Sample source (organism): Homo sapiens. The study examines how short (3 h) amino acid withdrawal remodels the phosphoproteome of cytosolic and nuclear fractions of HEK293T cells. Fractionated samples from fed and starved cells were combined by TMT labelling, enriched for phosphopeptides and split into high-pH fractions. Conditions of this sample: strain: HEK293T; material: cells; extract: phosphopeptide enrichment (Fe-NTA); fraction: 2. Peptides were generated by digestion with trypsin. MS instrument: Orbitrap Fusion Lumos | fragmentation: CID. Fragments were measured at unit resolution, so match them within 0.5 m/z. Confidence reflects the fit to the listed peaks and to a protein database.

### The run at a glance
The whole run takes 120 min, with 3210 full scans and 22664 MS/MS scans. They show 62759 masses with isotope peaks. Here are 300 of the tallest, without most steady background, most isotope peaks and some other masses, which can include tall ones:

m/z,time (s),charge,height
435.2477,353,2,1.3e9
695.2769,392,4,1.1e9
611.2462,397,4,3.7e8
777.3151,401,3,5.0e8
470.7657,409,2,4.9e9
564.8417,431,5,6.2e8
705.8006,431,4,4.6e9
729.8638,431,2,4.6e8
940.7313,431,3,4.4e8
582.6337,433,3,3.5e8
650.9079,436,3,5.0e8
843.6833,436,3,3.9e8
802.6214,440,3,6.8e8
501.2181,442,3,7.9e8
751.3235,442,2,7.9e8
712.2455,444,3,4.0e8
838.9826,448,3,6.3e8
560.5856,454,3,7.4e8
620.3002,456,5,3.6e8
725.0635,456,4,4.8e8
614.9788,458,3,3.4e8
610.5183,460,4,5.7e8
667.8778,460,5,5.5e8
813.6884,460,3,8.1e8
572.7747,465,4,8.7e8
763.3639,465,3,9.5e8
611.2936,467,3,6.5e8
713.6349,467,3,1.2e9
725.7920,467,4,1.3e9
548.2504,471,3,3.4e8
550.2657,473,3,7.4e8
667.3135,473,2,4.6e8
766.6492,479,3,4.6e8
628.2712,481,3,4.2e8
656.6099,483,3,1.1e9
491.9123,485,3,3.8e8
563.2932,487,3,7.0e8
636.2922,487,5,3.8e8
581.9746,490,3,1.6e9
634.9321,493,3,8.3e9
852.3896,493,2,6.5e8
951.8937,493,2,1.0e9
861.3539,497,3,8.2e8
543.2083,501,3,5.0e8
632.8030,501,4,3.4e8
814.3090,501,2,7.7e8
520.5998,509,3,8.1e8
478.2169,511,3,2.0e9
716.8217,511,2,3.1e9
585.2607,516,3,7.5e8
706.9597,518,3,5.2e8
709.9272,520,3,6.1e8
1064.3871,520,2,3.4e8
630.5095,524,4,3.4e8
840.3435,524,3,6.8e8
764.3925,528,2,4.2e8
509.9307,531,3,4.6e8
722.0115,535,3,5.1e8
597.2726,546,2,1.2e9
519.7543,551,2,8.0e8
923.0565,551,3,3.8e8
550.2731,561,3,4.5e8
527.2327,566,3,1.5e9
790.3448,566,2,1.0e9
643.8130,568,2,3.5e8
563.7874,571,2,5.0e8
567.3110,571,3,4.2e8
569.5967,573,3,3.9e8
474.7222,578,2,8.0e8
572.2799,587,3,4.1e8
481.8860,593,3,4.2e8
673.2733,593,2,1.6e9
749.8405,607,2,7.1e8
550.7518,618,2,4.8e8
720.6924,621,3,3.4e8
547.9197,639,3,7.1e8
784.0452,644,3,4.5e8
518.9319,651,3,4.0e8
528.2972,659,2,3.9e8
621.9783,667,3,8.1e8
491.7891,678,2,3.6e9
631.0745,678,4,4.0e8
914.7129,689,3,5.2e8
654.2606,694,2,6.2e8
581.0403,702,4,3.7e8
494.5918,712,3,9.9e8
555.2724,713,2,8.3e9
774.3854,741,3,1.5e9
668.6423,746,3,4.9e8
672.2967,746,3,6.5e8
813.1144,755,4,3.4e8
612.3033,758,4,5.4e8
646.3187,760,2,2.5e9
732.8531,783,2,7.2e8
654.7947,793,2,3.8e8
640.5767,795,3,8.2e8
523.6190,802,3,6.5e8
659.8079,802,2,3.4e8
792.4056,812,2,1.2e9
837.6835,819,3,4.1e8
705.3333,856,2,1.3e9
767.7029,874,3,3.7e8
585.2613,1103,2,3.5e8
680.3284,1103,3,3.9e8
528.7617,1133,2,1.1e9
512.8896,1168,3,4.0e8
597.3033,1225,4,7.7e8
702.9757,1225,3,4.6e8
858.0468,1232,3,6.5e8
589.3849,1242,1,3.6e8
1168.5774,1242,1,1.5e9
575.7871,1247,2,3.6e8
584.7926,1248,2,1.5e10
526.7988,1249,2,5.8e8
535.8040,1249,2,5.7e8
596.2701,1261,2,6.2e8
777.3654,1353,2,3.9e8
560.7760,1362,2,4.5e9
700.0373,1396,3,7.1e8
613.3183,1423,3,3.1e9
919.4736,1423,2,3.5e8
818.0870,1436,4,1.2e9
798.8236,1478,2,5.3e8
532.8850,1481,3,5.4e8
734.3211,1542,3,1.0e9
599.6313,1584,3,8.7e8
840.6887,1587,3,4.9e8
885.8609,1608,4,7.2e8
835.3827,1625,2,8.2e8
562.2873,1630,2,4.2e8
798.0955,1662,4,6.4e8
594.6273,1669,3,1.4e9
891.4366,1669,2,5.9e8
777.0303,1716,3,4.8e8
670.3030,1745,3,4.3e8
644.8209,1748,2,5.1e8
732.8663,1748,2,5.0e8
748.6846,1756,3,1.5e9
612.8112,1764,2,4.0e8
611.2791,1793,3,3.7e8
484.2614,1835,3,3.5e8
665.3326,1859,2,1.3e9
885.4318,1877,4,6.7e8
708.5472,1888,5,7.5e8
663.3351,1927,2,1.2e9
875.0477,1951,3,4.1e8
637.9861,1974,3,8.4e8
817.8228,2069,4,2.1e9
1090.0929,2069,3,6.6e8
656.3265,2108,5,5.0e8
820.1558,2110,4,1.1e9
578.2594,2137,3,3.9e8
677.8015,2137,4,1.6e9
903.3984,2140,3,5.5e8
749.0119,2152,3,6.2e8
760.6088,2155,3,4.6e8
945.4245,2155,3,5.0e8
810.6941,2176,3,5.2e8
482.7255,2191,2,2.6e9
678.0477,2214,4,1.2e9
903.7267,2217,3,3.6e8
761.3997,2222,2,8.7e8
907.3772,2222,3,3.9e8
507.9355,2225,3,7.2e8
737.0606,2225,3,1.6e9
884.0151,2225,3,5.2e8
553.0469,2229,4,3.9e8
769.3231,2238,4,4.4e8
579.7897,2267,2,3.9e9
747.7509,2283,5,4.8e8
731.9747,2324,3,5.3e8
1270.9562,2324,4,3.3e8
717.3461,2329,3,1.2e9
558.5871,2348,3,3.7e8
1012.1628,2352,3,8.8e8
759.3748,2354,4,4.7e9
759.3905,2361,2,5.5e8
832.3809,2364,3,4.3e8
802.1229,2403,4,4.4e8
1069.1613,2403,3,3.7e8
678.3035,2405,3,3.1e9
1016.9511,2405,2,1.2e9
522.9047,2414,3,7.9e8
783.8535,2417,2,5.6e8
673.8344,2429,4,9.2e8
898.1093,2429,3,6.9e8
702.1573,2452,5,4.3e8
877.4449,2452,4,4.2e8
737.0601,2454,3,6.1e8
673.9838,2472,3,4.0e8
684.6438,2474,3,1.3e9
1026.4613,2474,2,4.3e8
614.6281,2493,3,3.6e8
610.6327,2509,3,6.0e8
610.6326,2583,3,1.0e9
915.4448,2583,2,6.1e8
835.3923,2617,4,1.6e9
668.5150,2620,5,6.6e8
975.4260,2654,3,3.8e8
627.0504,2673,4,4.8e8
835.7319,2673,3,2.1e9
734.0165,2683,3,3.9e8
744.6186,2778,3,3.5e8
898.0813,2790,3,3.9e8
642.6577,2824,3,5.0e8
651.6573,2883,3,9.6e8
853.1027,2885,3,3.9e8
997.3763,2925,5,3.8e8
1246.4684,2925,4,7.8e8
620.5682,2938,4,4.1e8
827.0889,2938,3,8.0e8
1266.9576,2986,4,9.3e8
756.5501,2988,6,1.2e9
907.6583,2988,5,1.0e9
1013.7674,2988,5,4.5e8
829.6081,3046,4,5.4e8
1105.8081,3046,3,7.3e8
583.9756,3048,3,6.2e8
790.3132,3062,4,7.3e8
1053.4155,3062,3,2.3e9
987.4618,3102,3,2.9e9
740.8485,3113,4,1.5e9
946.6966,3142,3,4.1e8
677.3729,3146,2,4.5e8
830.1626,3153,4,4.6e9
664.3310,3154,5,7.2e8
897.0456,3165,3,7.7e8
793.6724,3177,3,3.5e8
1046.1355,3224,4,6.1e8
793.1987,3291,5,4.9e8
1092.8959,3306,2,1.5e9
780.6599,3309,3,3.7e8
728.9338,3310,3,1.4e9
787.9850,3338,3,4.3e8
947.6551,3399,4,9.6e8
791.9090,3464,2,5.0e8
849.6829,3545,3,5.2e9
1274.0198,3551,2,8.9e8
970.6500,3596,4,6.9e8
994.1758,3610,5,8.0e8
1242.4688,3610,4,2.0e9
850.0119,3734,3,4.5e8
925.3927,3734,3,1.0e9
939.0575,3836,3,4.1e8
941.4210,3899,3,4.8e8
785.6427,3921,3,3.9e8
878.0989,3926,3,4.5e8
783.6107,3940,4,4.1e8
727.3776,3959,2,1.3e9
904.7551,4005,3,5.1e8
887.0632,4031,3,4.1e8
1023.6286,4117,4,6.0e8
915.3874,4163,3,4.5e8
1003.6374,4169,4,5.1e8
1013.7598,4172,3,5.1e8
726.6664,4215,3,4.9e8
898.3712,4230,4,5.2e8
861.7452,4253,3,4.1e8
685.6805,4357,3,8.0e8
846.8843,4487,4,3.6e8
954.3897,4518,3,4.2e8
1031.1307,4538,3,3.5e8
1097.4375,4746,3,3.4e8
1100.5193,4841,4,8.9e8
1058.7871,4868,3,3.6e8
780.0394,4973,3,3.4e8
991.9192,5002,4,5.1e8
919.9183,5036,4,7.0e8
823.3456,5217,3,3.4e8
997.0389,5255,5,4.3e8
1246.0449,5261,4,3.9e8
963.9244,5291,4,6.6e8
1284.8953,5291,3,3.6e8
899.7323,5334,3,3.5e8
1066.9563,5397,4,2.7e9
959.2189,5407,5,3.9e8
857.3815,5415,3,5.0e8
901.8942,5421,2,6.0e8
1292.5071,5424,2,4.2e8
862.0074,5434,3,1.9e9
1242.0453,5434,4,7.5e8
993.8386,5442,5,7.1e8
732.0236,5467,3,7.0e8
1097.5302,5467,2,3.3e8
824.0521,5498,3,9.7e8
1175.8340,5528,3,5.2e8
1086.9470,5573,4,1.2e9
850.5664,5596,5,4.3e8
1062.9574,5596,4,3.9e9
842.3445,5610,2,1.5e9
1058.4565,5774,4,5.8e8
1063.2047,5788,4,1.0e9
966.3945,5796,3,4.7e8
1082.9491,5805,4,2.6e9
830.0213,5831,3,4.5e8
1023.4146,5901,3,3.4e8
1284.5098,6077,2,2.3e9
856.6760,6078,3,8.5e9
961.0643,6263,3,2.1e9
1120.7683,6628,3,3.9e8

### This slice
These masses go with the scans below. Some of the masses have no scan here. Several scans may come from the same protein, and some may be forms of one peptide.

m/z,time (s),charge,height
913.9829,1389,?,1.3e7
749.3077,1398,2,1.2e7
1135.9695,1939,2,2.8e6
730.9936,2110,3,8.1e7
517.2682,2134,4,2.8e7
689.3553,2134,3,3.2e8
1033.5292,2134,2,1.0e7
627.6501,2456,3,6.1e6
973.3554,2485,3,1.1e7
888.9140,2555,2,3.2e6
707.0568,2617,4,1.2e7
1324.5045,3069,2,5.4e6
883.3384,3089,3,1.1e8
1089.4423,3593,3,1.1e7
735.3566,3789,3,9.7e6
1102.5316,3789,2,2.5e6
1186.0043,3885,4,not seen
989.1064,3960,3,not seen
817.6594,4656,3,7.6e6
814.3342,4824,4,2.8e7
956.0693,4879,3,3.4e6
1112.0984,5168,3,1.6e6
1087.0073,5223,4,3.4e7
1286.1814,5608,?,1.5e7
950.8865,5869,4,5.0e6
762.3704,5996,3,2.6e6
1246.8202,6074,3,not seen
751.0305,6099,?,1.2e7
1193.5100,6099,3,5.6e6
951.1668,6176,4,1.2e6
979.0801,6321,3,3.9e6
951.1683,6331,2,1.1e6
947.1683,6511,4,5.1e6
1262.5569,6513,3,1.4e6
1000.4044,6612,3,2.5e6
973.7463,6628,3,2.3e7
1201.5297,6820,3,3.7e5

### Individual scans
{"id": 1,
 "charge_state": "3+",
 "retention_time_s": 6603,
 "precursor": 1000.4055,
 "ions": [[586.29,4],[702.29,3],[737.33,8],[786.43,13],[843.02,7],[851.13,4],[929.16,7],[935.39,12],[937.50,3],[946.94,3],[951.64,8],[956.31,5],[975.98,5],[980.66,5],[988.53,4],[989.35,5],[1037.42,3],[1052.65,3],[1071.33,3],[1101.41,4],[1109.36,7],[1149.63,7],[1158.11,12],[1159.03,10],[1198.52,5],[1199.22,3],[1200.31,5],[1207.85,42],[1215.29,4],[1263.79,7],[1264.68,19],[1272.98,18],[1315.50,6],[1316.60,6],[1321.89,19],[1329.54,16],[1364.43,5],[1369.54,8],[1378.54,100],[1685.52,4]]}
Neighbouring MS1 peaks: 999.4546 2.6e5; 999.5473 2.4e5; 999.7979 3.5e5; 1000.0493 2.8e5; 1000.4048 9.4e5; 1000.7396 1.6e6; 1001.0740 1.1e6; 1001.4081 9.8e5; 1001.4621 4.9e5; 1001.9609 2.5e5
Top hit: (+229.16)-QMFS(+79.97)DAGS(+79.97)GDDALDGDDDLVIDIPE, possible
From: INO80 complex subunit E (INO80E, Q8NBZ0), if the peptide is right
Fragment assignments:
586.29 y5+
737.33 b12-H3PO4++
786.43 b12++
843.02 b13++
851.13 b14-H3PO4++
937.50 b16-H3PO4++
989.35 b6+
1052.65 b18-H3PO4++
1101.41 b18++
1158.11 b19++
1198.52 b20-H2O++
1200.31 y11+
1207.85 b20++
1215.29 b21-H3PO4++
1272.98 b22-H3PO4++
1315.50 y12+
1316.60 y12+ isotope
1321.89 b22++
1329.54 b23-H3PO4++
1369.54 b23-H2O++ or b23-NH3++
1378.54 b23++

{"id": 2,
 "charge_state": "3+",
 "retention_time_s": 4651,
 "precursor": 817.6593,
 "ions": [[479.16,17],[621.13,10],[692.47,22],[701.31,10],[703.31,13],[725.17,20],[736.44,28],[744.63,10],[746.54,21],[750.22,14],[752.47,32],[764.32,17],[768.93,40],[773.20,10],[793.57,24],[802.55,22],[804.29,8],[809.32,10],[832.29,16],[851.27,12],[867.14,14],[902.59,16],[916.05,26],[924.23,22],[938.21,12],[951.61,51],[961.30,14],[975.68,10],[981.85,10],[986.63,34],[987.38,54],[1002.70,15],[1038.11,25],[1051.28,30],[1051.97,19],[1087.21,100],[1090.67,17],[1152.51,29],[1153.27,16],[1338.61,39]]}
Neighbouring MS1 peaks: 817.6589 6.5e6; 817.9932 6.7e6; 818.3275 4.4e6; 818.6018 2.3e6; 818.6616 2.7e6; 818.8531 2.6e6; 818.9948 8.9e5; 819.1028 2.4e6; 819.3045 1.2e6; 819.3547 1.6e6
Top hit: (+229.16)-SC(+57.02)LLEEEEES(+79.97)GEEAAEAME, probable
From: Ribonuclease P/MRP protein subunit POP5 (POP5, Q969H6)
Fragment assignments:
479.16 y4+
621.13 y6+
703.31 b4+
750.22 y7+
802.55 b12-H3PO4++
832.29 b5+
851.27 b12++
867.14 b13-H3PO4++
902.59 b14-H3PO4++
916.05 b13++
938.21 b15-H3PO4++
951.61 b14++
961.30 b6+
987.38 b15++
1002.70 b16-H3PO4++
1038.11 b17-H3PO4++
1051.28 b16++
1087.21 b17++
1090.67 b7+
1152.51 b18++

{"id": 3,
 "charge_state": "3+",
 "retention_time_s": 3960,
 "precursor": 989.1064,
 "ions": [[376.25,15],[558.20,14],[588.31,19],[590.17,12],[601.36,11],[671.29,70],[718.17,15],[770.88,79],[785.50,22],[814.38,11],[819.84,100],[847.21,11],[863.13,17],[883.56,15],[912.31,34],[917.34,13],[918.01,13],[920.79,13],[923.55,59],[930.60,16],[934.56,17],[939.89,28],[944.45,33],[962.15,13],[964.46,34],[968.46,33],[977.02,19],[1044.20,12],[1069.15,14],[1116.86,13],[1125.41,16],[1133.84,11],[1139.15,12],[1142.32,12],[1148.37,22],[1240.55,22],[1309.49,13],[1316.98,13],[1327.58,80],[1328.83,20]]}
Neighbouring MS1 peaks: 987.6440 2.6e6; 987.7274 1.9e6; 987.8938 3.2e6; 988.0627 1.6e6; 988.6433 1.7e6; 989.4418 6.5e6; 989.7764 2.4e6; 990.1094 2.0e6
Top hit: (+229.16)-QEAIPDLEDSPPVSDS(+79.97)EEQQESAR, possible or (+229.16)-QEAIPDLEDSPPVS(+79.97)DSEEQQESAR, unlikely
From: Death-inducer obliterator 1 (DIDO1, Q9BTC0)
Fragment assignments, assuming the first:
558.20 b3+
590.17 y5+
671.29 b4+
718.17 y6+
770.88 y14-H3PO4++ or y13++
814.38 y15-H3PO4++
819.84 y14++
847.21 y7+
863.13 y15++
912.31 b15++
920.79 y16++
968.46 a7+
1125.41 b8+ or y9-H2O+
1148.37 y20++
1240.55 b9+
1309.49 b10-H2O+
1316.98 b21++
1327.58 b10+

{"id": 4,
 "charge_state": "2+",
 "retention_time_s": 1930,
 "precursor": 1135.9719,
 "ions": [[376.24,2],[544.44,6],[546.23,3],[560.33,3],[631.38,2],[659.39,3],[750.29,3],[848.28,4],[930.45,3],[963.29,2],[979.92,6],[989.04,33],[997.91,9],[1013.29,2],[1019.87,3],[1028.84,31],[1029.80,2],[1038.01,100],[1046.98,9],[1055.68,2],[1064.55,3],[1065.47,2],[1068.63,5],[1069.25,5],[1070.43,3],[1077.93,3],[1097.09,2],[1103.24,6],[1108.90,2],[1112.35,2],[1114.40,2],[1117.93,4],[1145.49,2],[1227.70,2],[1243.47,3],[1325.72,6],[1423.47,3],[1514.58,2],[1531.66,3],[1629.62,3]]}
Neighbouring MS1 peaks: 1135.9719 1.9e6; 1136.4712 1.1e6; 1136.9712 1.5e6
Top hit: (+229.16)-GSGDIS(+79.97)SDS(+79.97)IDHS(+79.97)PAK(+229.16), possible or (+229.16)-GSGDISS(+79.97)DS(+79.97)IDHS(+79.97)PAK(+229.16), unlikely
From: Histone-lysine N-methyltransferase SUV39H2 (SUV39H2, Q9H5I1)
Fragment assignments, assuming the first:
376.24 y1+
544.44 y3+
546.23 b4+
659.39 b5+
750.29 y5-H3PO4+
848.28 y5+
930.45 b8-H3PO4+
963.29 y6+
1145.49 y8-H3PO4+
1243.47 y8+
1325.72 b11-H3PO4+
1423.47 b11+
1514.58 y11-H3PO4+
1629.62 b13-H3PO4+

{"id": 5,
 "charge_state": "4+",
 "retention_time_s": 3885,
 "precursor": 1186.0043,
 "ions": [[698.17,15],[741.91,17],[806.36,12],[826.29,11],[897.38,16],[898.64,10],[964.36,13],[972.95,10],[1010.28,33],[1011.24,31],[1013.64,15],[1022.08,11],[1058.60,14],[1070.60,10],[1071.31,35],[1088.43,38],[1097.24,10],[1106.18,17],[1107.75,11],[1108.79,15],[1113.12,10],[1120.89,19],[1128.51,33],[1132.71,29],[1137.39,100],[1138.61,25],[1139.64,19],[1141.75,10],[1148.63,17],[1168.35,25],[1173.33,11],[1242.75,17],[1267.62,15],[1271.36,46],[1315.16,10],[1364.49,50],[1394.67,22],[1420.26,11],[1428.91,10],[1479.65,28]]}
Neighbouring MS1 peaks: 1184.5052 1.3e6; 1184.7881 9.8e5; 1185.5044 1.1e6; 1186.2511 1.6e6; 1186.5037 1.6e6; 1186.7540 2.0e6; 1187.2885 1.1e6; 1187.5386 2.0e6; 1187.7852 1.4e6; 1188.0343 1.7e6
Top hit: (+229.16)-FTGYQAIQQQSSSETEGEGGNTADAS(+79.97)S(+79.97)EEEGDRVEEDGK(+229.16), possible
From: Hepatoma-derived growth factor-related protein 3 (HDGFL3, Q9Y3E1), if the peptide is right
Fragment assignments:
698.17 b4+
806.36 y5+
826.29 b5+
897.38 b6+
964.36 y15-H3PO4++
1010.28 b7+
1022.08 y16-H3PO4++
1058.60 y27+++
1071.31 y16++
1242.75 y20++
1271.36 y21++
1315.16 y23-H3PO4++
1364.49 y23++
1394.67 b10+
1428.91 b26-H3PO4++ or y24++

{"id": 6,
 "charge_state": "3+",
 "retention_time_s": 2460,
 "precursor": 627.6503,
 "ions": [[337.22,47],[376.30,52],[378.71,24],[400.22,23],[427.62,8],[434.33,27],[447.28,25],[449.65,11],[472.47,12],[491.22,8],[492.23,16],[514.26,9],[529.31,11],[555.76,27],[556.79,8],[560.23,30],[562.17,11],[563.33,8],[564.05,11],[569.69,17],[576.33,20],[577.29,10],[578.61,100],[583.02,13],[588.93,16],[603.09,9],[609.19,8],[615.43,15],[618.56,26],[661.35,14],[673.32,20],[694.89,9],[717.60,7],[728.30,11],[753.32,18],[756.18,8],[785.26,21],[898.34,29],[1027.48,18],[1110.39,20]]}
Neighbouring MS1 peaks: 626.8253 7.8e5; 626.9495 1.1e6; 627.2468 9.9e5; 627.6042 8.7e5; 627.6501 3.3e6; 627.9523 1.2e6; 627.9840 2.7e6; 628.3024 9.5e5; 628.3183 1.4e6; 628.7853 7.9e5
Top hit: (+229.16)-NSEPAGLET(+79.97)PEAK(+229.16), confident
From: Bifunctional glutamate/proline--tRNA ligase (EPRS1, P07814)
Fragment assignments:
337.22 y4++
376.30 y1+
378.71 y5-H3PO4++
427.62 y5++
447.28 y2+
449.65 b7++
492.23 y6++
514.26 b8++
555.76 b9-H3PO4++
560.23 b3+
576.33 y3+
661.35 y10++
673.32 y4+
728.30 b5+
753.32 b12++
785.26 b6+
898.34 b7+
1027.48 b8+

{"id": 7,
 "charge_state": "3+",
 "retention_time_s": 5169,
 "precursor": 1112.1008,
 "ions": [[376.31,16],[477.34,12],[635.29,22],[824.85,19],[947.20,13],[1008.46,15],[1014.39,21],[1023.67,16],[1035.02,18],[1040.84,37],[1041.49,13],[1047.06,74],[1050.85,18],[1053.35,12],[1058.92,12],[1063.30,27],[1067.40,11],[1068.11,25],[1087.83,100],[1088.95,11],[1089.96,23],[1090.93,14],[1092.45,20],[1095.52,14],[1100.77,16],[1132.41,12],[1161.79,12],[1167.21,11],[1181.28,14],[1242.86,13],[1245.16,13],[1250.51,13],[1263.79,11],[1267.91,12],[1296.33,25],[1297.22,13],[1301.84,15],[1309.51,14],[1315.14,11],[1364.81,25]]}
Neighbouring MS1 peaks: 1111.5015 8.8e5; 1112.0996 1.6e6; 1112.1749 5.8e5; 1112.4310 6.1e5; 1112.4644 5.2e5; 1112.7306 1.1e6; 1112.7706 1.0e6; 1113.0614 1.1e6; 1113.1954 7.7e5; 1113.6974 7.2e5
Top hit: (+229.16)-ALDIS(+79.97)LS(+79.97)S(+79.97)GEEDEGDEEDS(+79.97)TAGTTK(+229.16), possible or (+229.16)-ALDIS(+79.97)LS(+79.97)S(+79.97)GEEDEGDEEDST(+79.97)AGTTK(+229.16), unlikely or (+229.16)-ALDIS(+79.97)LSS(+79.97)GEEDEGDEEDS(+79.97)T(+79.97)AGTTK(+229.16), unlikely or (+229.16)-ALDIS(+79.97)LS(+79.97)SGEEDEGDEEDS(+79.97)T(+79.97)AGTTK(+229.16), unlikely
From: pre-rRNA 2'-O-ribose RNA methyltransferase FTSJ3 (FTSJ3, Q8IY81), if the peptide is right
Fragment assignments, assuming the first:
376.31 y1+
477.34 y2+
824.85 b6-H3PO4+ or y13++
947.20 y15++
1132.41 b18-H3PO4++
1181.28 b18++
1263.79 y20++
1301.84 b21-H3PO4++
1315.14 b20++
1364.81 y11-H3PO4+

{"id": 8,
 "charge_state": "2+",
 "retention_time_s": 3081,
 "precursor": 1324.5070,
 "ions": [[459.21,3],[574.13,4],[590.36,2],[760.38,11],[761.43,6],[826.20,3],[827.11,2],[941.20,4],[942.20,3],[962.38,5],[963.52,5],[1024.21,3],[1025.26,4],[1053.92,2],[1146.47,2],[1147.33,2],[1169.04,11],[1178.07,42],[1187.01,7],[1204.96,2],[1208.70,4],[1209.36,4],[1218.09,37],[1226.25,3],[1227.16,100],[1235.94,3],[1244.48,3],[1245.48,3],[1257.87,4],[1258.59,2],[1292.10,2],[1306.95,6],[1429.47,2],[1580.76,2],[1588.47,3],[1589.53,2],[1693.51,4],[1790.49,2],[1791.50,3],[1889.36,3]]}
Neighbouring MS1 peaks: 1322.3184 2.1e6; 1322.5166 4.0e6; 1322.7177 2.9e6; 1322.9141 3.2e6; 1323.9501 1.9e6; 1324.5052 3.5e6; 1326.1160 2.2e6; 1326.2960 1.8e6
Top hit: (+229.16)-GGDDHDDT(+79.97)S(+79.97)DS(+79.97)DSDGLTLK(+229.16), probable or (+229.16)-GGDDHDDT(+79.97)S(+79.97)DSDS(+79.97)DGLTLK(+229.16), unlikely
From: Death-inducer obliterator 1 (DIDO1, Q9BTC0)
Fragment assignments, assuming the first:
459.21 b3+
574.13 b4+
590.36 y3+
760.38 y5+
761.43 y5+ isotope
826.20 b6+
827.11 b6+ isotope
941.20 b7+
962.38 y7+
1024.21 b8-H3PO4+
1146.47 y9-H3PO4+
1244.48 y9+
1588.47 b12-H3PO4+
1589.53 b12-H3PO4+ isotope
1790.49 b14-H3PO4+

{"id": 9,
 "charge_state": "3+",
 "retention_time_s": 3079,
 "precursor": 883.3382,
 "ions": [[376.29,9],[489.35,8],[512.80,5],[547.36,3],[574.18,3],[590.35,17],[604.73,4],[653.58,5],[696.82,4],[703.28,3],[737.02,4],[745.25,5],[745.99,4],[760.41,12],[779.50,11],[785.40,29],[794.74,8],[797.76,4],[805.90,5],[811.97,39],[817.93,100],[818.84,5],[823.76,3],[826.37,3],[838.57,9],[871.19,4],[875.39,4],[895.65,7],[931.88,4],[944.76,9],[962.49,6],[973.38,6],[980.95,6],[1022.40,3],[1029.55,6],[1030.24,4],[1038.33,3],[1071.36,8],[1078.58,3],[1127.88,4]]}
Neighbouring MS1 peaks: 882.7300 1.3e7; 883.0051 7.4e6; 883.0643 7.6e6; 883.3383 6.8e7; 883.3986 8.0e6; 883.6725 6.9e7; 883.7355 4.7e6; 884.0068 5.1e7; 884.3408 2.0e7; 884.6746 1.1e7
The same neutral mass as scan 8, at another charge and at about the same time. Recurring here: that scan's b4+, b6+, y3+, y5+ and y7+.
Top hit: (+229.16)-GGDDHDDT(+79.97)S(+79.97)DS(+79.97)DSDGLTLK(+229.16), probable
From: Death-inducer obliterator 1 (DIDO1, Q9BTC0)
Fragment assignments:
376.29 y1+
489.35 y2+
512.80 b8-H3PO4++
574.18 b4+
590.35 y3+
653.58 b10-H3PO4++
760.41 y5+
794.74 b12-H3PO4++
826.37 b6+
838.57 b13-H3PO4++
875.39 y6+
895.65 b14-H3PO4++
944.76 b14++
962.49 y7+
973.38 b15++
980.95 b16-H3PO4++

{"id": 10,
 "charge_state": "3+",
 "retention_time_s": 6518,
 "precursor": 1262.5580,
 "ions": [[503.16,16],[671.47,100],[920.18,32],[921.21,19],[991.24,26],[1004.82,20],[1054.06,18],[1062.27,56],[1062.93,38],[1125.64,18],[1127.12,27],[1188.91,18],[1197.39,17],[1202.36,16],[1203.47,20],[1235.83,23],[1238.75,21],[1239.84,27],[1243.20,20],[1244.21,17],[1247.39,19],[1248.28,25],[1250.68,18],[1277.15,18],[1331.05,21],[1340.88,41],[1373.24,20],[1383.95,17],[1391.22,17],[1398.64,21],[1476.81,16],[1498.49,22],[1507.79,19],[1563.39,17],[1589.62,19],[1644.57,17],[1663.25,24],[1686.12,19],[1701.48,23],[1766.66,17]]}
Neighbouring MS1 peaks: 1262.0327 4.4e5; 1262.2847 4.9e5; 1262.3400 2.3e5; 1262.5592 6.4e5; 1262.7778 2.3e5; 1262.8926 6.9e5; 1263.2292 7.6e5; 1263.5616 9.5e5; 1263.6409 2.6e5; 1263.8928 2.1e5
Top hit: (+42.01)-MEDPFEEADQPTTEPGMVLDSVEAGDTT(+79.97)PPTK(+229.16), likely or (+42.01)-MEDPFEEADQPTTEPGMVLDSVEAGDT(+79.97)TPPTK(+229.16), unlikely
From: Phosphatase and actin regulator 4 (PHACTR4, Q8IZ21)
Fragment assignments, assuming the first:
671.47 y4+
920.18 b7+
921.21 b7+ isotope
991.24 b8+
1004.82 y17-H2O++
1062.27 y18++
1125.64 y8+
1127.12 y19++
1331.05 b24++
1340.88 y23++
1398.64 y24++
1498.49 y26++
1644.57 b14-H2O+

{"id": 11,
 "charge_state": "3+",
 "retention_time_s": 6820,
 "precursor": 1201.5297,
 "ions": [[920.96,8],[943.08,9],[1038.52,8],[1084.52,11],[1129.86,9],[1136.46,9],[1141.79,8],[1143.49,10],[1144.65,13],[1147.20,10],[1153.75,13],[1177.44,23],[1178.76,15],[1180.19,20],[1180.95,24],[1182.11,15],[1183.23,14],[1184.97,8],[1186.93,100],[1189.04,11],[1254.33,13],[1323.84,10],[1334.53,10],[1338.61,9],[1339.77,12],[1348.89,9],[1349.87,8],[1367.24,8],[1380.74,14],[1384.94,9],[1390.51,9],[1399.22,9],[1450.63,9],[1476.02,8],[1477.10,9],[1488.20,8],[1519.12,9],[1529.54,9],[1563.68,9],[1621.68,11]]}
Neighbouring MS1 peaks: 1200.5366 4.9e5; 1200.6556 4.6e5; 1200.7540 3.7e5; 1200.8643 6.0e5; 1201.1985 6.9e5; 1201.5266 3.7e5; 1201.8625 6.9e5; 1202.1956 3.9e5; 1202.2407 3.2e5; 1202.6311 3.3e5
Top hit: no confident match

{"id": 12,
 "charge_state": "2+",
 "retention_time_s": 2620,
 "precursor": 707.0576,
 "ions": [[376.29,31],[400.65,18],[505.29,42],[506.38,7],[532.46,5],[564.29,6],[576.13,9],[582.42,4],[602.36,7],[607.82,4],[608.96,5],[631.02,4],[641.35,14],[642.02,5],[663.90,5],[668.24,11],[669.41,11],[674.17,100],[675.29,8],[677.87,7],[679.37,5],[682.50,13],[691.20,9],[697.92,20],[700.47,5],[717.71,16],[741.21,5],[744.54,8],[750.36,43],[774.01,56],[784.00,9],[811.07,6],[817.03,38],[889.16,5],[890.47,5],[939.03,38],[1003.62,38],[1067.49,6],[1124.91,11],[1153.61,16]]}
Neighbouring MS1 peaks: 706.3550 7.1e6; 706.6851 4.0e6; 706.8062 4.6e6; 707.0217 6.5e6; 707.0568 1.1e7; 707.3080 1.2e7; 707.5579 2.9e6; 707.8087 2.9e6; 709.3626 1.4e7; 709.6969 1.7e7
Top hit: no peptide assigned

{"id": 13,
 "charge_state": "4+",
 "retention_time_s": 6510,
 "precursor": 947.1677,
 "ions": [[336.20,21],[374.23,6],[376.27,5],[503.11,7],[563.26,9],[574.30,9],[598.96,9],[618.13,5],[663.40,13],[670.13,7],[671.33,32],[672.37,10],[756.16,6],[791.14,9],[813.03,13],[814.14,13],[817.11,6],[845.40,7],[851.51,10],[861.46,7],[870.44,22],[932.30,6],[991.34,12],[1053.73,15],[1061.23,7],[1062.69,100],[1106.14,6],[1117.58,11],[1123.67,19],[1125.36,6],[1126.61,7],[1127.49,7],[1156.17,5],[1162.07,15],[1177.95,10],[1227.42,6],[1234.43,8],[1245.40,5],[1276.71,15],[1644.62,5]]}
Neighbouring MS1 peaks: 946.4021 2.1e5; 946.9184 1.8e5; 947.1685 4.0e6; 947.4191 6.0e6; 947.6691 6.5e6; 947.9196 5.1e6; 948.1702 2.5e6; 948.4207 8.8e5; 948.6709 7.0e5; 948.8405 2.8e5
Top hit: (+42.01)-MEDPFEEADQPTTEPGMVLDSVEAGDTT(+79.97)PPTK(+229.16), likely or (+42.01)-MEDPFEEADQPTTEPGMVLDSVEAGDT(+79.97)TPPTK(+229.16), unlikely
From: Phosphatase and actin regulator 4 (PHACTR4, Q8IZ21)
Fragment assignments, assuming the first:
336.20 y4++
376.27 y1+
563.26 y8++
574.30 y3+
598.96 y9++
663.40 y10++
671.33 y4+
672.37 y4+ isotope
756.16 y12++
791.14 b6+
870.44 y14++
991.34 b8+
1053.73 y18-H2O++
1062.69 y18++
1125.36 y8+
1127.49 y19++
1177.95 y20++
1234.43 b10+
1276.71 y22++
1644.62 b14-H2O+

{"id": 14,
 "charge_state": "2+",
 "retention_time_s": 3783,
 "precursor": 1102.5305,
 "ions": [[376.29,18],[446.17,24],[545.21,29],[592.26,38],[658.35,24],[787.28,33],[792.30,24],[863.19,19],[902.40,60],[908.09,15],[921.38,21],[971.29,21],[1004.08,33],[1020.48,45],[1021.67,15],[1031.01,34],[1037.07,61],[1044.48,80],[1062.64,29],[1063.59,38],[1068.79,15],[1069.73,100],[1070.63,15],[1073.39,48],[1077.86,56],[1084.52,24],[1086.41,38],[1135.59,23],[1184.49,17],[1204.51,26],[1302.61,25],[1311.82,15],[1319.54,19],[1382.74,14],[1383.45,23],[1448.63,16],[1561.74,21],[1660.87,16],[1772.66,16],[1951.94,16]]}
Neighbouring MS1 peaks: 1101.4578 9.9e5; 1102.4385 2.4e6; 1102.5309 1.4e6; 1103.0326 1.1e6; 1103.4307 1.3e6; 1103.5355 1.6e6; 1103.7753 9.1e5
Top hit: (+229.16)-SEVIEDS(+79.97)DVETVSEK(+229.16), confident
From: N-acetyltransferase ESCO2 (ESCO2, Q56NI9)
Fragment assignments:
376.29 y1+
446.17 b2+
545.21 b3+
592.26 y3+
658.35 b4+
787.28 b5+
792.30 y5+
902.40 b6+
921.38 y6+
971.29 b7-H3PO4+
1020.48 y7+
1021.67 y7+ isotope
1086.41 b8-H3PO4+
1135.59 y8+
1184.49 b8+
1204.51 y9-H3PO4+
1302.61 y9+
1319.54 y10-H3PO4+
1448.63 y11-H3PO4+
1561.74 y12-H3PO4+
1660.87 y13-H3PO4+

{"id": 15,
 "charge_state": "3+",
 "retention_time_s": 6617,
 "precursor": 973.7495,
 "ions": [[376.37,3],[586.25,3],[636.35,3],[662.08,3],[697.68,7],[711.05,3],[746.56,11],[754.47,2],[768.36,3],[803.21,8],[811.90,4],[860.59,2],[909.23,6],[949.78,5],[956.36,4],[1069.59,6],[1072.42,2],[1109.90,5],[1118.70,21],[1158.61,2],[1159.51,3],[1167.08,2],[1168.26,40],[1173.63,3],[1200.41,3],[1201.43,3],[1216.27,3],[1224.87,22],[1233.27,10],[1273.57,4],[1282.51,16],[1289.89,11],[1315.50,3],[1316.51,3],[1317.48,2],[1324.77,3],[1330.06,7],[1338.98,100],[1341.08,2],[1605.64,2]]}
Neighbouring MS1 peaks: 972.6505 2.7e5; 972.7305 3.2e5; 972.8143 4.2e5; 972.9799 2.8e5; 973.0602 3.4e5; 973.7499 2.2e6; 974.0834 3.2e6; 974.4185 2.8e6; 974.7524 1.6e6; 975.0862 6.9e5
Top hit: (+229.16)-QMFSDAGS(+79.97)GDDALDGDDDLVIDIPE, possible or (+229.16)-QMFS(+79.97)DAGSGDDALDGDDDLVIDIPE, unlikely
From: INO80 complex subunit E (INO80E, Q8NBZ0), if the peptide is right
Fragment assignments, assuming the first:
586.25 y5+
636.35 b3+
746.56 b12++
860.59 b14++
1118.70 b20-H3PO4++
1158.61 b20-H2O++
1200.41 y11+
1315.50 y12+
1316.51 y12+ isotope

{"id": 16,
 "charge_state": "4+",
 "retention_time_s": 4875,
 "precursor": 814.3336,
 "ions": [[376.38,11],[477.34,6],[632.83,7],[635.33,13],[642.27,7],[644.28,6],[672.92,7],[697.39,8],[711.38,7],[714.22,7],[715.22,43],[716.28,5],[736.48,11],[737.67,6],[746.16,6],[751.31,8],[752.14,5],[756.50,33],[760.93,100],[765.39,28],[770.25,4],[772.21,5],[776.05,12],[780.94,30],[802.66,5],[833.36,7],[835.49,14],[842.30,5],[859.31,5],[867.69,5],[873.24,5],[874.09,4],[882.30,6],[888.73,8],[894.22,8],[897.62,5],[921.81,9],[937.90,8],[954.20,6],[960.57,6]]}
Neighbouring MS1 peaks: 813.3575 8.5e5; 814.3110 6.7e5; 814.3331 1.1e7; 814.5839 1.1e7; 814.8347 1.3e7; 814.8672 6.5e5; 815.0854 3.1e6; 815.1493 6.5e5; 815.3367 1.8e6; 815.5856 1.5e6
Top hit: (+229.16)-ALDIS(+79.97)LS(+79.97)SGEEDEGDEEDS(+79.97)TAGTTK(+229.16), unlikely or (+229.16)-ALDIS(+79.97)LSS(+79.97)GEEDEGDEEDS(+79.97)TAGTTK(+229.16), unlikely or (+229.16)-ALDIS(+79.97)LS(+79.97)SGEEDEGDEEDST(+79.97)AGTTK(+229.16), unlikely or (+229.16)-ALDIS(+79.97)LSS(+79.97)GEEDEGDEEDST(+79.97)AGTTK(+229.16), unlikely
From: pre-rRNA 2'-O-ribose RNA methyltransferase FTSJ3 (FTSJ3, Q8IY81), if the peptide is right
Fragment assignments, assuming the first:
376.38 y1+
477.34 y2+
635.33 y4+
642.27 b4+
697.39 b11-H3PO4++
776.05 y13-H3PO4++
833.36 y14-H3PO4++
882.30 y14++
937.90 y15-H2O++

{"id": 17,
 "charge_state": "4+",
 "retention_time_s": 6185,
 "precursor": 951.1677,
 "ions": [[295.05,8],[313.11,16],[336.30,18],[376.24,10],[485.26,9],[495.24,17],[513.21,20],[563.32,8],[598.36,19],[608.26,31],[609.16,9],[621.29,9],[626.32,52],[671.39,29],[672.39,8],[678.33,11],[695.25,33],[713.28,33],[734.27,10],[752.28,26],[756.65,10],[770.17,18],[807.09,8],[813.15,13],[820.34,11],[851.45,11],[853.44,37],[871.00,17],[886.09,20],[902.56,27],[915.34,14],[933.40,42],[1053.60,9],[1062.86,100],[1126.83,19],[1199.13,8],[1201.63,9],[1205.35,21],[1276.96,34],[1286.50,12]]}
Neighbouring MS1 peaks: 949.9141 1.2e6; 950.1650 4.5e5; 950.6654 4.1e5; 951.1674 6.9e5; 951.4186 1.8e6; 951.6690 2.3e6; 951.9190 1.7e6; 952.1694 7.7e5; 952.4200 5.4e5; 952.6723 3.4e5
Top hit: (+42.01)-M(+15.99)EDPFEEADQPTTEPGMVLDSVEAGDTT(+79.97)PPTK(+229.16), likely or (+42.01)-M(+15.99)EDPFEEADQPTTEPGMVLDSVEAGDT(+79.97)TPPTK(+229.16), unlikely
From: Phosphatase and actin regulator 4 (PHACTR4, Q8IZ21)
Fragment assignments, assuming the first:
336.30 y4++
376.24 y1+
513.21 b4-H2O+
563.32 y8++
671.39 y4+
672.39 y4+ isotope
678.33 b5+
713.28 y11++
756.65 y12++
807.09 b6+
1053.60 y18-H2O++
1062.86 y18++
1276.96 y22++

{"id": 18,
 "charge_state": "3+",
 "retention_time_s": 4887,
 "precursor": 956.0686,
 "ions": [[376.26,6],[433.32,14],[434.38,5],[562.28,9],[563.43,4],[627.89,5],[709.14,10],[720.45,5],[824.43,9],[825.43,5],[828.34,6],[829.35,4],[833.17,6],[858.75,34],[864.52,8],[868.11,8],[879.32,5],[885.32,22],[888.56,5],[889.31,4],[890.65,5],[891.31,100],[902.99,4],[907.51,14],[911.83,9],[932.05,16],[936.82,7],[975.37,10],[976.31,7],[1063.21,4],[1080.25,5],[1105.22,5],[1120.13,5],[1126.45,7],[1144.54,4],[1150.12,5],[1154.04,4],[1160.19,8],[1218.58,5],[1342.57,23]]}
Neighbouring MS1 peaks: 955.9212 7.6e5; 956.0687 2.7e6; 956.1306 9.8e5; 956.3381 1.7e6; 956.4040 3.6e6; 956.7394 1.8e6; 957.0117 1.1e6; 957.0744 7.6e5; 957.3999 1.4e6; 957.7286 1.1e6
Top hit: (+229.16)-LVEEQFS(+79.97)SSS(+79.97)EEGDEDFEGK(+229.16), unlikely or (+229.16)-LVEEQFSS(+79.97)SS(+79.97)EEGDEDFEGK(+229.16), unlikely or (+229.16)-LVEEQFSSS(+79.97)S(+79.97)EEGDEDFEGK(+229.16), unlikely or (+229.16)-LVEEQFSS(+79.97)S(+79.97)SEEGDEDFEGK(+229.16), unlikely
From: NF-X1-type zinc finger protein NFXL1 (NFXL1, Q6ZNB6), if the peptide is right
Fragment assignments, assuming the first:
376.26 y1+
433.32 y2+
434.38 y2+ isotope
562.28 y3+
627.89 y9++
709.14 y4+
824.43 y5+
825.43 y5+ isotope
828.34 b5+
891.31 b13-H2O++
975.37 b6+
976.31 b6+ isotope
1218.58 b9-H3PO4+

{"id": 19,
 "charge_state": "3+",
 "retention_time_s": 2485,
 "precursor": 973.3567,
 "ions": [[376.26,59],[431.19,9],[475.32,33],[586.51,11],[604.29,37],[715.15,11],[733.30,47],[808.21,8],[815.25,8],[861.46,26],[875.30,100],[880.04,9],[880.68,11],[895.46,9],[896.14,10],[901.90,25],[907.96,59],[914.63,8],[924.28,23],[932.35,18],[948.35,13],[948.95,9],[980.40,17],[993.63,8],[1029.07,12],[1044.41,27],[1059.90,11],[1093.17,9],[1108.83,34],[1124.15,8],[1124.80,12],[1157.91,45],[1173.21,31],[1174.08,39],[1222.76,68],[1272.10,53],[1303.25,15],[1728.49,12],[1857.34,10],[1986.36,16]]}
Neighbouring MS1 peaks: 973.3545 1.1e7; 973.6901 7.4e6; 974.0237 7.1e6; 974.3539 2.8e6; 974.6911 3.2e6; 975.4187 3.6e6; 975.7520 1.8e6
Top hit: (+229.16)-AES(+79.97)S(+79.97)DS(+79.97)GAES(+79.97)EEEEAQEEVK(+229.16), probable
From: Acyl-CoA-binding domain-containing protein 5 (ACBD5, Q5T8D3)
Fragment assignments:
376.26 y1+
431.19 y5++
475.32 y2+
604.29 y3+
733.30 y4+
808.21 y11++
861.46 y5+
880.68 b13-H3PO4++
907.96 y13++
914.63 y6-H2O+
932.35 y6+
948.35 b6-H3PO4+
980.40 b15-H3PO4++
993.63 b14++
1029.07 y16-H3PO4++ or b15++
1044.41 b16-H3PO4++ or y7-NH3+
1093.17 b16++
1108.83 b17-H3PO4++
1157.91 b17++
1173.21 b18-H3PO4++
1174.08 b8+
1222.76 b18++ or b19-H3PO4++
1272.10 b19++
1303.25 b9+
1728.49 b12+
1857.34 b13+
1986.36 b14+

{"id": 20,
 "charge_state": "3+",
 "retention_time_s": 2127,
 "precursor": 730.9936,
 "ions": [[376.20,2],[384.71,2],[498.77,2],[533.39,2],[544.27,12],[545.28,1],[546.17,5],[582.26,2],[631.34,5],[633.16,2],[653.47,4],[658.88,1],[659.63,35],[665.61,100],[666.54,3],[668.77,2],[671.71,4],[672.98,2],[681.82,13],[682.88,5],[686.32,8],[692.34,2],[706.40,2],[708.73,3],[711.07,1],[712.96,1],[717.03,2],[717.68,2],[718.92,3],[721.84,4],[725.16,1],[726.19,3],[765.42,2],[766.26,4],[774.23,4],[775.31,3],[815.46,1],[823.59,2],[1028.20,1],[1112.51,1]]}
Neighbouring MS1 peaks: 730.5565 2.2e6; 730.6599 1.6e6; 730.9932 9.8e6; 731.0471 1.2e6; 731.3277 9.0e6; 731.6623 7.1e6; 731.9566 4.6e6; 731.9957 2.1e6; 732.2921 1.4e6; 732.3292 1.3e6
Top hit: (+229.16)-GSGDIS(+79.97)SDS(+79.97)IDHSPAK(+229.16), likely or (+229.16)-GSGDISS(+79.97)DS(+79.97)IDHSPAK(+229.16), unlikely
From: Histone-lysine N-methyltransferase SUV39H2 (SUV39H2, Q9H5I1)
Fragment assignments, assuming the first:
376.20 y1+
384.71 y5++
544.27 y3+
545.28 y3+ isotope
546.17 b4+
717.68 y11-H3PO4++
774.23 y12-H3PO4++

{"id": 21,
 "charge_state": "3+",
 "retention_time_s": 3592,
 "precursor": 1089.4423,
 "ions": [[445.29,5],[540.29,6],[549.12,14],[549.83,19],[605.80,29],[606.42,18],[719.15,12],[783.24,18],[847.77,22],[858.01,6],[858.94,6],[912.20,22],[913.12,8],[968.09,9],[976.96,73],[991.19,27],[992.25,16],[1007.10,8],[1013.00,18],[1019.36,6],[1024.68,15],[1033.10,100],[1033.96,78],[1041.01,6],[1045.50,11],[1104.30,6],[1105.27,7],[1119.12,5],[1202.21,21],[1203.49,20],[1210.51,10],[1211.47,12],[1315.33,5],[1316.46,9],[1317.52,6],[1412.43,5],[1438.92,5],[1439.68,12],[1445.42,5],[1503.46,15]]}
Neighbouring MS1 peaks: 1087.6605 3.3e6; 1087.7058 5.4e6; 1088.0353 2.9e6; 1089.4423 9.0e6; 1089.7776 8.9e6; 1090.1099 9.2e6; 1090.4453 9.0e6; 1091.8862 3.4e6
Top hit: (+229.16)-GSAPHSESDLPEQEEEILGS(+79.97)DDDEQED, probable
From: SRSF protein kinase 1 (SRPK1, Q96SB4)
Fragment assignments:
445.29 b3+
549.12 b9++
605.80 b10++
719.15 b12++
783.24 b13++
847.77 b14++
912.20 b15++
991.19 y9-H3PO4+
992.25 y9-H3PO4+ isotope
1033.10 b17++
1104.30 y10-H3PO4+
1210.51 b10+
1315.33 y11+
1316.46 b22++

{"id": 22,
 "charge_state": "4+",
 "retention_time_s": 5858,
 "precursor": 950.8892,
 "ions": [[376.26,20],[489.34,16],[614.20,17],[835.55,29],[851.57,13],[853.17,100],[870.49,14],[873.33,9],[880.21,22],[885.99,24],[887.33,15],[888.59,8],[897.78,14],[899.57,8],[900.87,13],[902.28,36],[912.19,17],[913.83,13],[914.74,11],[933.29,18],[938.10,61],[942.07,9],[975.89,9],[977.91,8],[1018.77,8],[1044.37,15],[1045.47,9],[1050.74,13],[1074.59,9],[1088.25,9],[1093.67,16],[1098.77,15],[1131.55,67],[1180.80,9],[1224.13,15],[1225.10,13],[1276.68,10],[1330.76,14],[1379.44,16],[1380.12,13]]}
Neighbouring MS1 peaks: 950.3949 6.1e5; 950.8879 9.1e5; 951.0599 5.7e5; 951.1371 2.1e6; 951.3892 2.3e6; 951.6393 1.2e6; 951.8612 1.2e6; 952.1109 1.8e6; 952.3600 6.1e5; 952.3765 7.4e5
Top hit: no confident match

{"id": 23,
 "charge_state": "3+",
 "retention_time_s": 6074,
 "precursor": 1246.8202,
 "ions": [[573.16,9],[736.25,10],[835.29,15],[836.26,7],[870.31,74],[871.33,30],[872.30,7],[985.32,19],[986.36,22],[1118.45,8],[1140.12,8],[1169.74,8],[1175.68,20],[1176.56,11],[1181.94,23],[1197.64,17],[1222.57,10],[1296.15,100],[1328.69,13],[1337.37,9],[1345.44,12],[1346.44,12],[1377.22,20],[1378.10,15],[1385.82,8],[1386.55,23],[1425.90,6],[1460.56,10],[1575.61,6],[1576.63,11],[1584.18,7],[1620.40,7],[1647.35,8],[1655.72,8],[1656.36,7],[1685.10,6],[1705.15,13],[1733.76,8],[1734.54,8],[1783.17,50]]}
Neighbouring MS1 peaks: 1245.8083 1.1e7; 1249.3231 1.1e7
Top hit: (+229.16)-DDIYVS(+79.97)DVEDDGDDTS(+79.97)LDS(+79.97)DLDPEELAGVR, possible or (+229.16)-DDIYVS(+79.97)DVEDDGDDT(+79.97)SLDS(+79.97)DLDPEELAGVR, unlikely or (+229.16)-DDIYVS(+79.97)DVEDDGDDT(+79.97)S(+79.97)LDSDLDPEELAGVR, unlikely
From: pre-rRNA 2'-O-ribose RNA methyltransferase FTSJ3 (FTSJ3, Q8IY81)
Fragment assignments, assuming the first:
573.16 b3+
736.25 b4+
835.29 b5+
836.26 b5+ isotope
870.31 y8+
871.33 y8+ isotope
985.32 y9+
1118.45 b8-H3PO4+
1140.12 y20++
1197.64 y21++
1328.69 b21-H3PO4++
1345.44 b9+
1346.44 b9+ isotope
1377.22 b21++
1385.82 b22-H3PO4++
1425.90 b22-H2O++
1460.56 b10+
1575.61 b11+
1620.40 b26-H3PO4++
1655.72 b27-H3PO4++
1733.76 b29-H3PO4++
1783.17 b29++

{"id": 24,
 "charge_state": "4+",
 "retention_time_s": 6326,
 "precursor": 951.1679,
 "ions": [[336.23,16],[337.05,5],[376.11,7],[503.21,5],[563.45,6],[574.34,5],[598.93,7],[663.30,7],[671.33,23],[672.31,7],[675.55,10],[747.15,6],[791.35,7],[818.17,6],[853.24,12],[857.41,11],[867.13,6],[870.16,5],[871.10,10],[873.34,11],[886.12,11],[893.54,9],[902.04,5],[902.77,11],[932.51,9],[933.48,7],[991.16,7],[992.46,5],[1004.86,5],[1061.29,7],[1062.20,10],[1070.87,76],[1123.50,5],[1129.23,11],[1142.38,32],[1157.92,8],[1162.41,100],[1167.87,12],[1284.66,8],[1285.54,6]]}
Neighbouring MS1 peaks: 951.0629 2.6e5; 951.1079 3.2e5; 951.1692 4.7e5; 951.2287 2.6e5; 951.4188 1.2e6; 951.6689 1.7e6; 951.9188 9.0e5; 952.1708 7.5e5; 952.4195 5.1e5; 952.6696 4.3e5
Top hit: (+42.01)-MEDPFEEADQPTTEPGM(+15.99)VLDSVEAGDTT(+79.97)PPTK(+229.16), possible or (+42.01)-MEDPFEEADQPTTEPGM(+15.99)VLDSVEAGDT(+79.97)TPPTK(+229.16), unlikely or (+42.01)-MEDPFEEADQPTTEPGM(+15.99)VLDS(+79.97)VEAGDTTPPTK(+229.16), unlikely
From: Phosphatase and actin regulator 4 (PHACTR4, Q8IZ21)
Fragment assignments, assuming the first:
336.23 y4++
376.11 y1+
563.45 y8++
574.34 y3+
598.93 y9++
663.30 y10++
671.33 y4+
672.31 y4+ isotope
791.35 b6+
1070.87 y18++
1284.66 y22++

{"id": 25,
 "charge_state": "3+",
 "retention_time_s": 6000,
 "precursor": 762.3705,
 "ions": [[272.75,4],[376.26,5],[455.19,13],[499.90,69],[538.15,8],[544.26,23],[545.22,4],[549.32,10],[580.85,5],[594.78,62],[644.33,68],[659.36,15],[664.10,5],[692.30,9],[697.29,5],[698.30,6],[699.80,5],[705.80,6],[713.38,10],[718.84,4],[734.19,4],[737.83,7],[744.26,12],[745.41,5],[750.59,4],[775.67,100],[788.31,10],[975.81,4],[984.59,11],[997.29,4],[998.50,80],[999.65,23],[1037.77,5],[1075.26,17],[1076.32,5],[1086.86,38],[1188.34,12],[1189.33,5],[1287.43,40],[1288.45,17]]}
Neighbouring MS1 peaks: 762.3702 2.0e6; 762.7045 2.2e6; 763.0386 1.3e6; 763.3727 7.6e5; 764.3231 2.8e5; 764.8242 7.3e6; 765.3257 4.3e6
Top hit: (+229.16)-S(+79.97)DDDGFEIVPIEDPAK(+229.16), confident
From: pre-rRNA 2'-O-ribose RNA methyltransferase FTSJ3 (FTSJ3, Q8IY81)
Fragment assignments:
272.75 y3++
376.26 y1+
499.90 y7++
538.15 b7++
544.26 y3+
545.22 y3+ isotope
549.32 y8++
594.78 b8++
644.33 b9++
659.36 y4+
744.26 y11++
788.31 y5+
998.50 y7+
999.65 y7+ isotope
1075.26 b7+
1076.32 b7+ isotope
1188.34 b8+
1189.33 b8+ isotope
1287.43 b9+
1288.45 b9+ isotope

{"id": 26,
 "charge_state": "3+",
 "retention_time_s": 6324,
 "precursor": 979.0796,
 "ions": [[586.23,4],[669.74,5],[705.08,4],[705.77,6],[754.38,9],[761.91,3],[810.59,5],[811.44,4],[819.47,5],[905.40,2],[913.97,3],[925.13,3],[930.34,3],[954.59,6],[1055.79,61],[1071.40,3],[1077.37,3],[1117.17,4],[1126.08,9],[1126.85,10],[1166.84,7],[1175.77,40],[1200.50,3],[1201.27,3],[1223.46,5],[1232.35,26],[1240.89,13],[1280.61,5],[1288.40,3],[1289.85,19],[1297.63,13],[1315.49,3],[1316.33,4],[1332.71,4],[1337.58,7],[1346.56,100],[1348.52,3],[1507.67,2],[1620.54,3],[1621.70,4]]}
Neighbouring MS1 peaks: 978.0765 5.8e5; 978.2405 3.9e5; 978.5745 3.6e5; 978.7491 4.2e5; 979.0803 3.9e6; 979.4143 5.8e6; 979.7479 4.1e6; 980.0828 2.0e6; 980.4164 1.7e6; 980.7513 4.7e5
Top hit: (+229.16)-QM(+15.99)FSDAGS(+79.97)GDDALDGDDDLVIDIPE, likely or (+229.16)-QM(+15.99)FS(+79.97)DAGSGDDALDGDDDLVIDIPE, unlikely
From: INO80 complex subunit E (INO80E, Q8NBZ0)
Fragment assignments, assuming the first:
586.23 y5+
754.38 b12++
761.91 b13-H3PO4++
819.47 b14-H3PO4++
905.40 b16-H3PO4++
1117.17 b19-H2O++
1126.08 b19++
1126.85 b20-H3PO4++
1175.77 b20++
1200.50 y11+
1232.35 b21++
1240.89 b22-H3PO4++
1289.85 b22++
1315.49 y12+
1346.56 b23++
1507.67 b12+
1620.54 b13+
1621.70 b13+ isotope

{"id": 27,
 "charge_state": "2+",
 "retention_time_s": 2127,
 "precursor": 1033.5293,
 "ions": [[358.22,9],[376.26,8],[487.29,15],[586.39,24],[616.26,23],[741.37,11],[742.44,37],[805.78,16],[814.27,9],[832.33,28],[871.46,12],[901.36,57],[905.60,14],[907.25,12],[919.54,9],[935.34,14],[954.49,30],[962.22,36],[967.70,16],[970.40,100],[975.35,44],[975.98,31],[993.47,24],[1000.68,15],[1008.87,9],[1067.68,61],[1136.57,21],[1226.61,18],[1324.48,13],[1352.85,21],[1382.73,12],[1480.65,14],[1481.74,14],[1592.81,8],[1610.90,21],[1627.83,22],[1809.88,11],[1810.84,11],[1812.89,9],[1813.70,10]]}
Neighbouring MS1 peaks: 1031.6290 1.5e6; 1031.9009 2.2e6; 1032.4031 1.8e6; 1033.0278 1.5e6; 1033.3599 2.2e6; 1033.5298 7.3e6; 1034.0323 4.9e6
Top hit: (+229.16)-QEESES(+79.97)PVERPLK(+229.16), confident
From: SRSF protein kinase 1 (SRPK1, Q96SB4)
Fragment assignments:
358.22 b1+
376.26 y1+
487.29 b2+
586.39 y3+
616.26 b3+
742.44 y4+
814.27 b5-H2O+
832.33 b5+
871.46 y5+
901.36 b6-H3PO4+
970.40 y6+
1067.68 y7+
1136.57 y8-H3PO4+
1226.61 b9-H3PO4+
1324.48 b9+
1352.85 y10-H3PO4+
1382.73 b10-H3PO4+
1480.65 b10+
1592.81 b12-H3PO4+
1610.90 y12-H3PO4+

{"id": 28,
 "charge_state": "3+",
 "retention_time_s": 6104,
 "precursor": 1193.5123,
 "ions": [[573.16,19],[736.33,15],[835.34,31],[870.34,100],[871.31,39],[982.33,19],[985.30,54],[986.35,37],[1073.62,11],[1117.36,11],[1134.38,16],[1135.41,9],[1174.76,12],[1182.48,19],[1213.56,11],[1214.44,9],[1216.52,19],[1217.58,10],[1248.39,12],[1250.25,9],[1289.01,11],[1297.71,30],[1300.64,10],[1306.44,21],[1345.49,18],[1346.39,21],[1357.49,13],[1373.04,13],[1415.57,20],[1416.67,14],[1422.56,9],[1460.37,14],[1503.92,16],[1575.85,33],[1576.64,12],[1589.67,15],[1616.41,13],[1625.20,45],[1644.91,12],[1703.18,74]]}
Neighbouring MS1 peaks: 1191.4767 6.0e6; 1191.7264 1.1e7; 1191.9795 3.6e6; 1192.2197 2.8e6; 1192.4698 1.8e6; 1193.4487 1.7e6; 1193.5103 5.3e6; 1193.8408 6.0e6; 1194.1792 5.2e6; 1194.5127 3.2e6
Top hit: (+229.16)-DDIYVS(+79.97)DVEDDGDDTSLDSDLDPEELAGVR, probable
From: pre-rRNA 2'-O-ribose RNA methyltransferase FTSJ3 (FTSJ3, Q8IY81)
Fragment assignments:
573.16 b3+
736.33 b4+
835.34 b5+
870.34 y8+
871.31 y8+ isotope
982.33 b15++
985.30 y9+
986.35 y9+ isotope
1073.62 b17-H2O++
1117.36 b7+ or y21++
1134.38 b19-H3PO4++
1182.48 y22++
1213.56 y11+
1214.44 y11+ isotope
1216.52 b8+
1217.58 b8+ isotope
1248.39 b21-H3PO4++
1289.01 y24++
1297.71 b21++
1300.64 y12+
1306.44 b22-H3PO4++
1345.49 b9+
1373.04 y26-H3PO4++ or y25++
1415.57 y13+
1416.67 y13+ isotope
1422.56 y26++
1460.37 b10+
1503.92 y27++
1575.85 b27-H3PO4++
1703.18 b29++

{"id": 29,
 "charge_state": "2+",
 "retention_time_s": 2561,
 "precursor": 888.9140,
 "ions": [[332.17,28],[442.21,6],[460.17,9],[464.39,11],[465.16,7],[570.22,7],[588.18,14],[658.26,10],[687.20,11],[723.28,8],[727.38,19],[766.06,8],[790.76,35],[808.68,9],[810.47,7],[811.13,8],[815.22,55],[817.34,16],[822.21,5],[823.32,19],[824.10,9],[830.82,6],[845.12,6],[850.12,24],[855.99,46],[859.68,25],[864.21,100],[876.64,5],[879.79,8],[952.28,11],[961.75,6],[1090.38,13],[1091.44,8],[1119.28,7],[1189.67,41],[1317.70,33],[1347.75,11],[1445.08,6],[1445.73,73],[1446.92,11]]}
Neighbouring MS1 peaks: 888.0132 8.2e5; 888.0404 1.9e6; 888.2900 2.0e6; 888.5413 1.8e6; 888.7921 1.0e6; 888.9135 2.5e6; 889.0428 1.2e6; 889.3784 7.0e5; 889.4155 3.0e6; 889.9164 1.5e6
Top hit: (+229.16)-VEEAS(+79.97)PPAVQQPTD, confident
From: DNA (cytosine-5)-methyltransferase 3A (DNMT3A, Q9Y6K1)
Fragment assignments:
332.17 y3+
442.21 y4-H2O+
460.17 y4+
588.18 y5+
658.26 b4+
687.20 y6+
727.38 b5-H3PO4+
879.79 prec-H2O++
952.28 y9+
1090.38 b8+
1119.28 y10+
1189.67 b9+
1317.70 b10+
1347.75 b11-H3PO4+
1445.73 b11+
1446.92 b11+ isotope

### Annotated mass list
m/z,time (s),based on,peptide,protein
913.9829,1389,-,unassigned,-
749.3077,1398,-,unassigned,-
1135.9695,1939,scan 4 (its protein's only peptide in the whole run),(+229.16)-GSGDIS(+79.97)SDS(+79.97)IDHS(+79.97)PAK(+229.16) (site uncertain),SUV39H2 (rests on one peptide)
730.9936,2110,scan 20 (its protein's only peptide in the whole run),(+229.16)-GSGDIS(+79.97)SDS(+79.97)IDHSPAK(+229.16) (site uncertain),SUV39H2 (rests on one peptide)
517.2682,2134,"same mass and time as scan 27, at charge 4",(+229.16)-QEESES(+79.97)PVERPLK(+229.16),SRPK1
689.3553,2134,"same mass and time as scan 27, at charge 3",(+229.16)-QEESES(+79.97)PVERPLK(+229.16),SRPK1
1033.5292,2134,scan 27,(+229.16)-QEESES(+79.97)PVERPLK(+229.16),SRPK1
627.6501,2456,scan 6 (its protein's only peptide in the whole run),(+229.16)-NSEPAGLET(+79.97)PEAK(+229.16),EPRS1 (rests on one peptide)
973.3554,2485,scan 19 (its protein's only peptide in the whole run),(+229.16)-AES(+79.97)S(+79.97)DS(+79.97)GAES(+79.97)EEEEAQEEVK(+229.16),ACBD5 (rests on one peptide)
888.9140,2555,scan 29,(+229.16)-VEEAS(+79.97)PPAVQQPTD,DNMT3A
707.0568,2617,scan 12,unassigned,-
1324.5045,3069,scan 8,(+229.16)-GGDDHDDT(+79.97)S(+79.97)DS(+79.97)DSDGLTLK(+229.16) (site uncertain),DIDO1
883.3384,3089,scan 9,(+229.16)-GGDDHDDT(+79.97)S(+79.97)DS(+79.97)DSDGLTLK(+229.16),DIDO1
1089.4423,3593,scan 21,(+229.16)-GSAPHSESDLPEQEEEILGS(+79.97)DDDEQED,SRPK1
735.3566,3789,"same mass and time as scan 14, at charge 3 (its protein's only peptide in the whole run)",(+229.16)-SEVIEDS(+79.97)DVETVSEK(+229.16),ESCO2 (rests on one peptide)
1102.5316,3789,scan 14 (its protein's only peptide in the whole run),(+229.16)-SEVIEDS(+79.97)DVETVSEK(+229.16),ESCO2 (rests on one peptide)
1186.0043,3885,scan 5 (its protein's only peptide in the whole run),(+229.16)-FTGYQAIQQQSSSETEGEGGNTADAS(+79.97)S(+79.97)EEEGDRVEEDGK(+229.16) (only a guess),"HDGFL3, if the peptide is right (rests on one peptide)"
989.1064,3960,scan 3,(+229.16)-QEAIPDLEDSPPVSDS(+79.97)EEQQESAR (site uncertain),DIDO1
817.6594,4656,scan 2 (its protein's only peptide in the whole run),(+229.16)-SC(+57.02)LLEEEEES(+79.97)GEEAAEAME,POP5 (rests on one peptide)
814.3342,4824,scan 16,(+229.16)-ALDIS(+79.97)LS(+79.97)SGEEDEGDEEDS(+79.97)TAGTTK(+229.16) (only a guess),"FTSJ3, if the peptide is right"
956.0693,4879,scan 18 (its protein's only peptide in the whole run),(+229.16)-LVEEQFS(+79.97)SSS(+79.97)EEGDEDFEGK(+229.16) (only a guess),"NFXL1, if the peptide is right (rests on one peptide)"
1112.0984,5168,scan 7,(+229.16)-ALDIS(+79.97)LS(+79.97)S(+79.97)GEEDEGDEEDS(+79.97)TAGTTK(+229.16) (only a guess),"FTSJ3, if the peptide is right"
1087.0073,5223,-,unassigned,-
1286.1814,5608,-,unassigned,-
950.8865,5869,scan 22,unassigned,-
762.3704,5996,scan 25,(+229.16)-S(+79.97)DDDGFEIVPIEDPAK(+229.16),FTSJ3
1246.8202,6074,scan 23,(+229.16)-DDIYVS(+79.97)DVEDDGDDTS(+79.97)LDS(+79.97)DLDPEELAGVR (site uncertain),FTSJ3
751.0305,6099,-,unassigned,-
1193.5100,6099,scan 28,(+229.16)-DDIYVS(+79.97)DVEDDGDDTSLDSDLDPEELAGVR,FTSJ3
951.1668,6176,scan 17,(+42.01)-M(+15.99)EDPFEEADQPTTEPGMVLDSVEAGDTT(+79.97)PPTK(+229.16) (site uncertain),PHACTR4
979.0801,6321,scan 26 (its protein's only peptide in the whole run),(+229.16)-QM(+15.99)FSDAGS(+79.97)GDDALDGDDDLVIDIPE (site uncertain),INO80E (rests on one peptide)
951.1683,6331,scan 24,(+42.01)-MEDPFEEADQPTTEPGM(+15.99)VLDSVEAGDTT(+79.97)PPTK(+229.16) (site uncertain),PHACTR4
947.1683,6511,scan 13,(+42.01)-MEDPFEEADQPTTEPGMVLDSVEAGDTT(+79.97)PPTK(+229.16) (site uncertain),PHACTR4
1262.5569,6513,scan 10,(+42.01)-MEDPFEEADQPTTEPGMVLDSVEAGDTT(+79.97)PPTK(+229.16) (site uncertain),PHACTR4
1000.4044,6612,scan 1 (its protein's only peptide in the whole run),(+229.16)-QMFS(+79.97)DAGS(+79.97)GDDALDGDDDLVIDIPE (uncertain),"INO80E, if the peptide is right (rests on one peptide)"
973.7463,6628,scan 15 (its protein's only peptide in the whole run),(+229.16)-QMFSDAGS(+79.97)GDDALDGDDDLVIDIPE (uncertain),"INO80E, if the peptide is right (rests on one peptide)"
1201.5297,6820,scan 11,unassigned,-

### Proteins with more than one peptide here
- Scans 3, 8 and 9: 2 peptides of Death-inducer obliterator 1 (DIDO1, Q9BTC0). These scans cover residues 144-162 and 796-819 of its 2240 residues.
- Scans 21 and 27: 2 peptides of SRSF protein kinase 1 (SRPK1, Q96SB4). These scans cover residues 32-58 and 306-318 of its 655 residues.
- Scans 23, 25 and 28: 2 peptides of pre-rRNA 2'-O-ribose RNA methyltransferase FTSJ3 (FTSJ3, Q8IY81). These scans cover residues 453-482 and 644-659 of its 847 residues. Scans 7 and 16 may belong here too.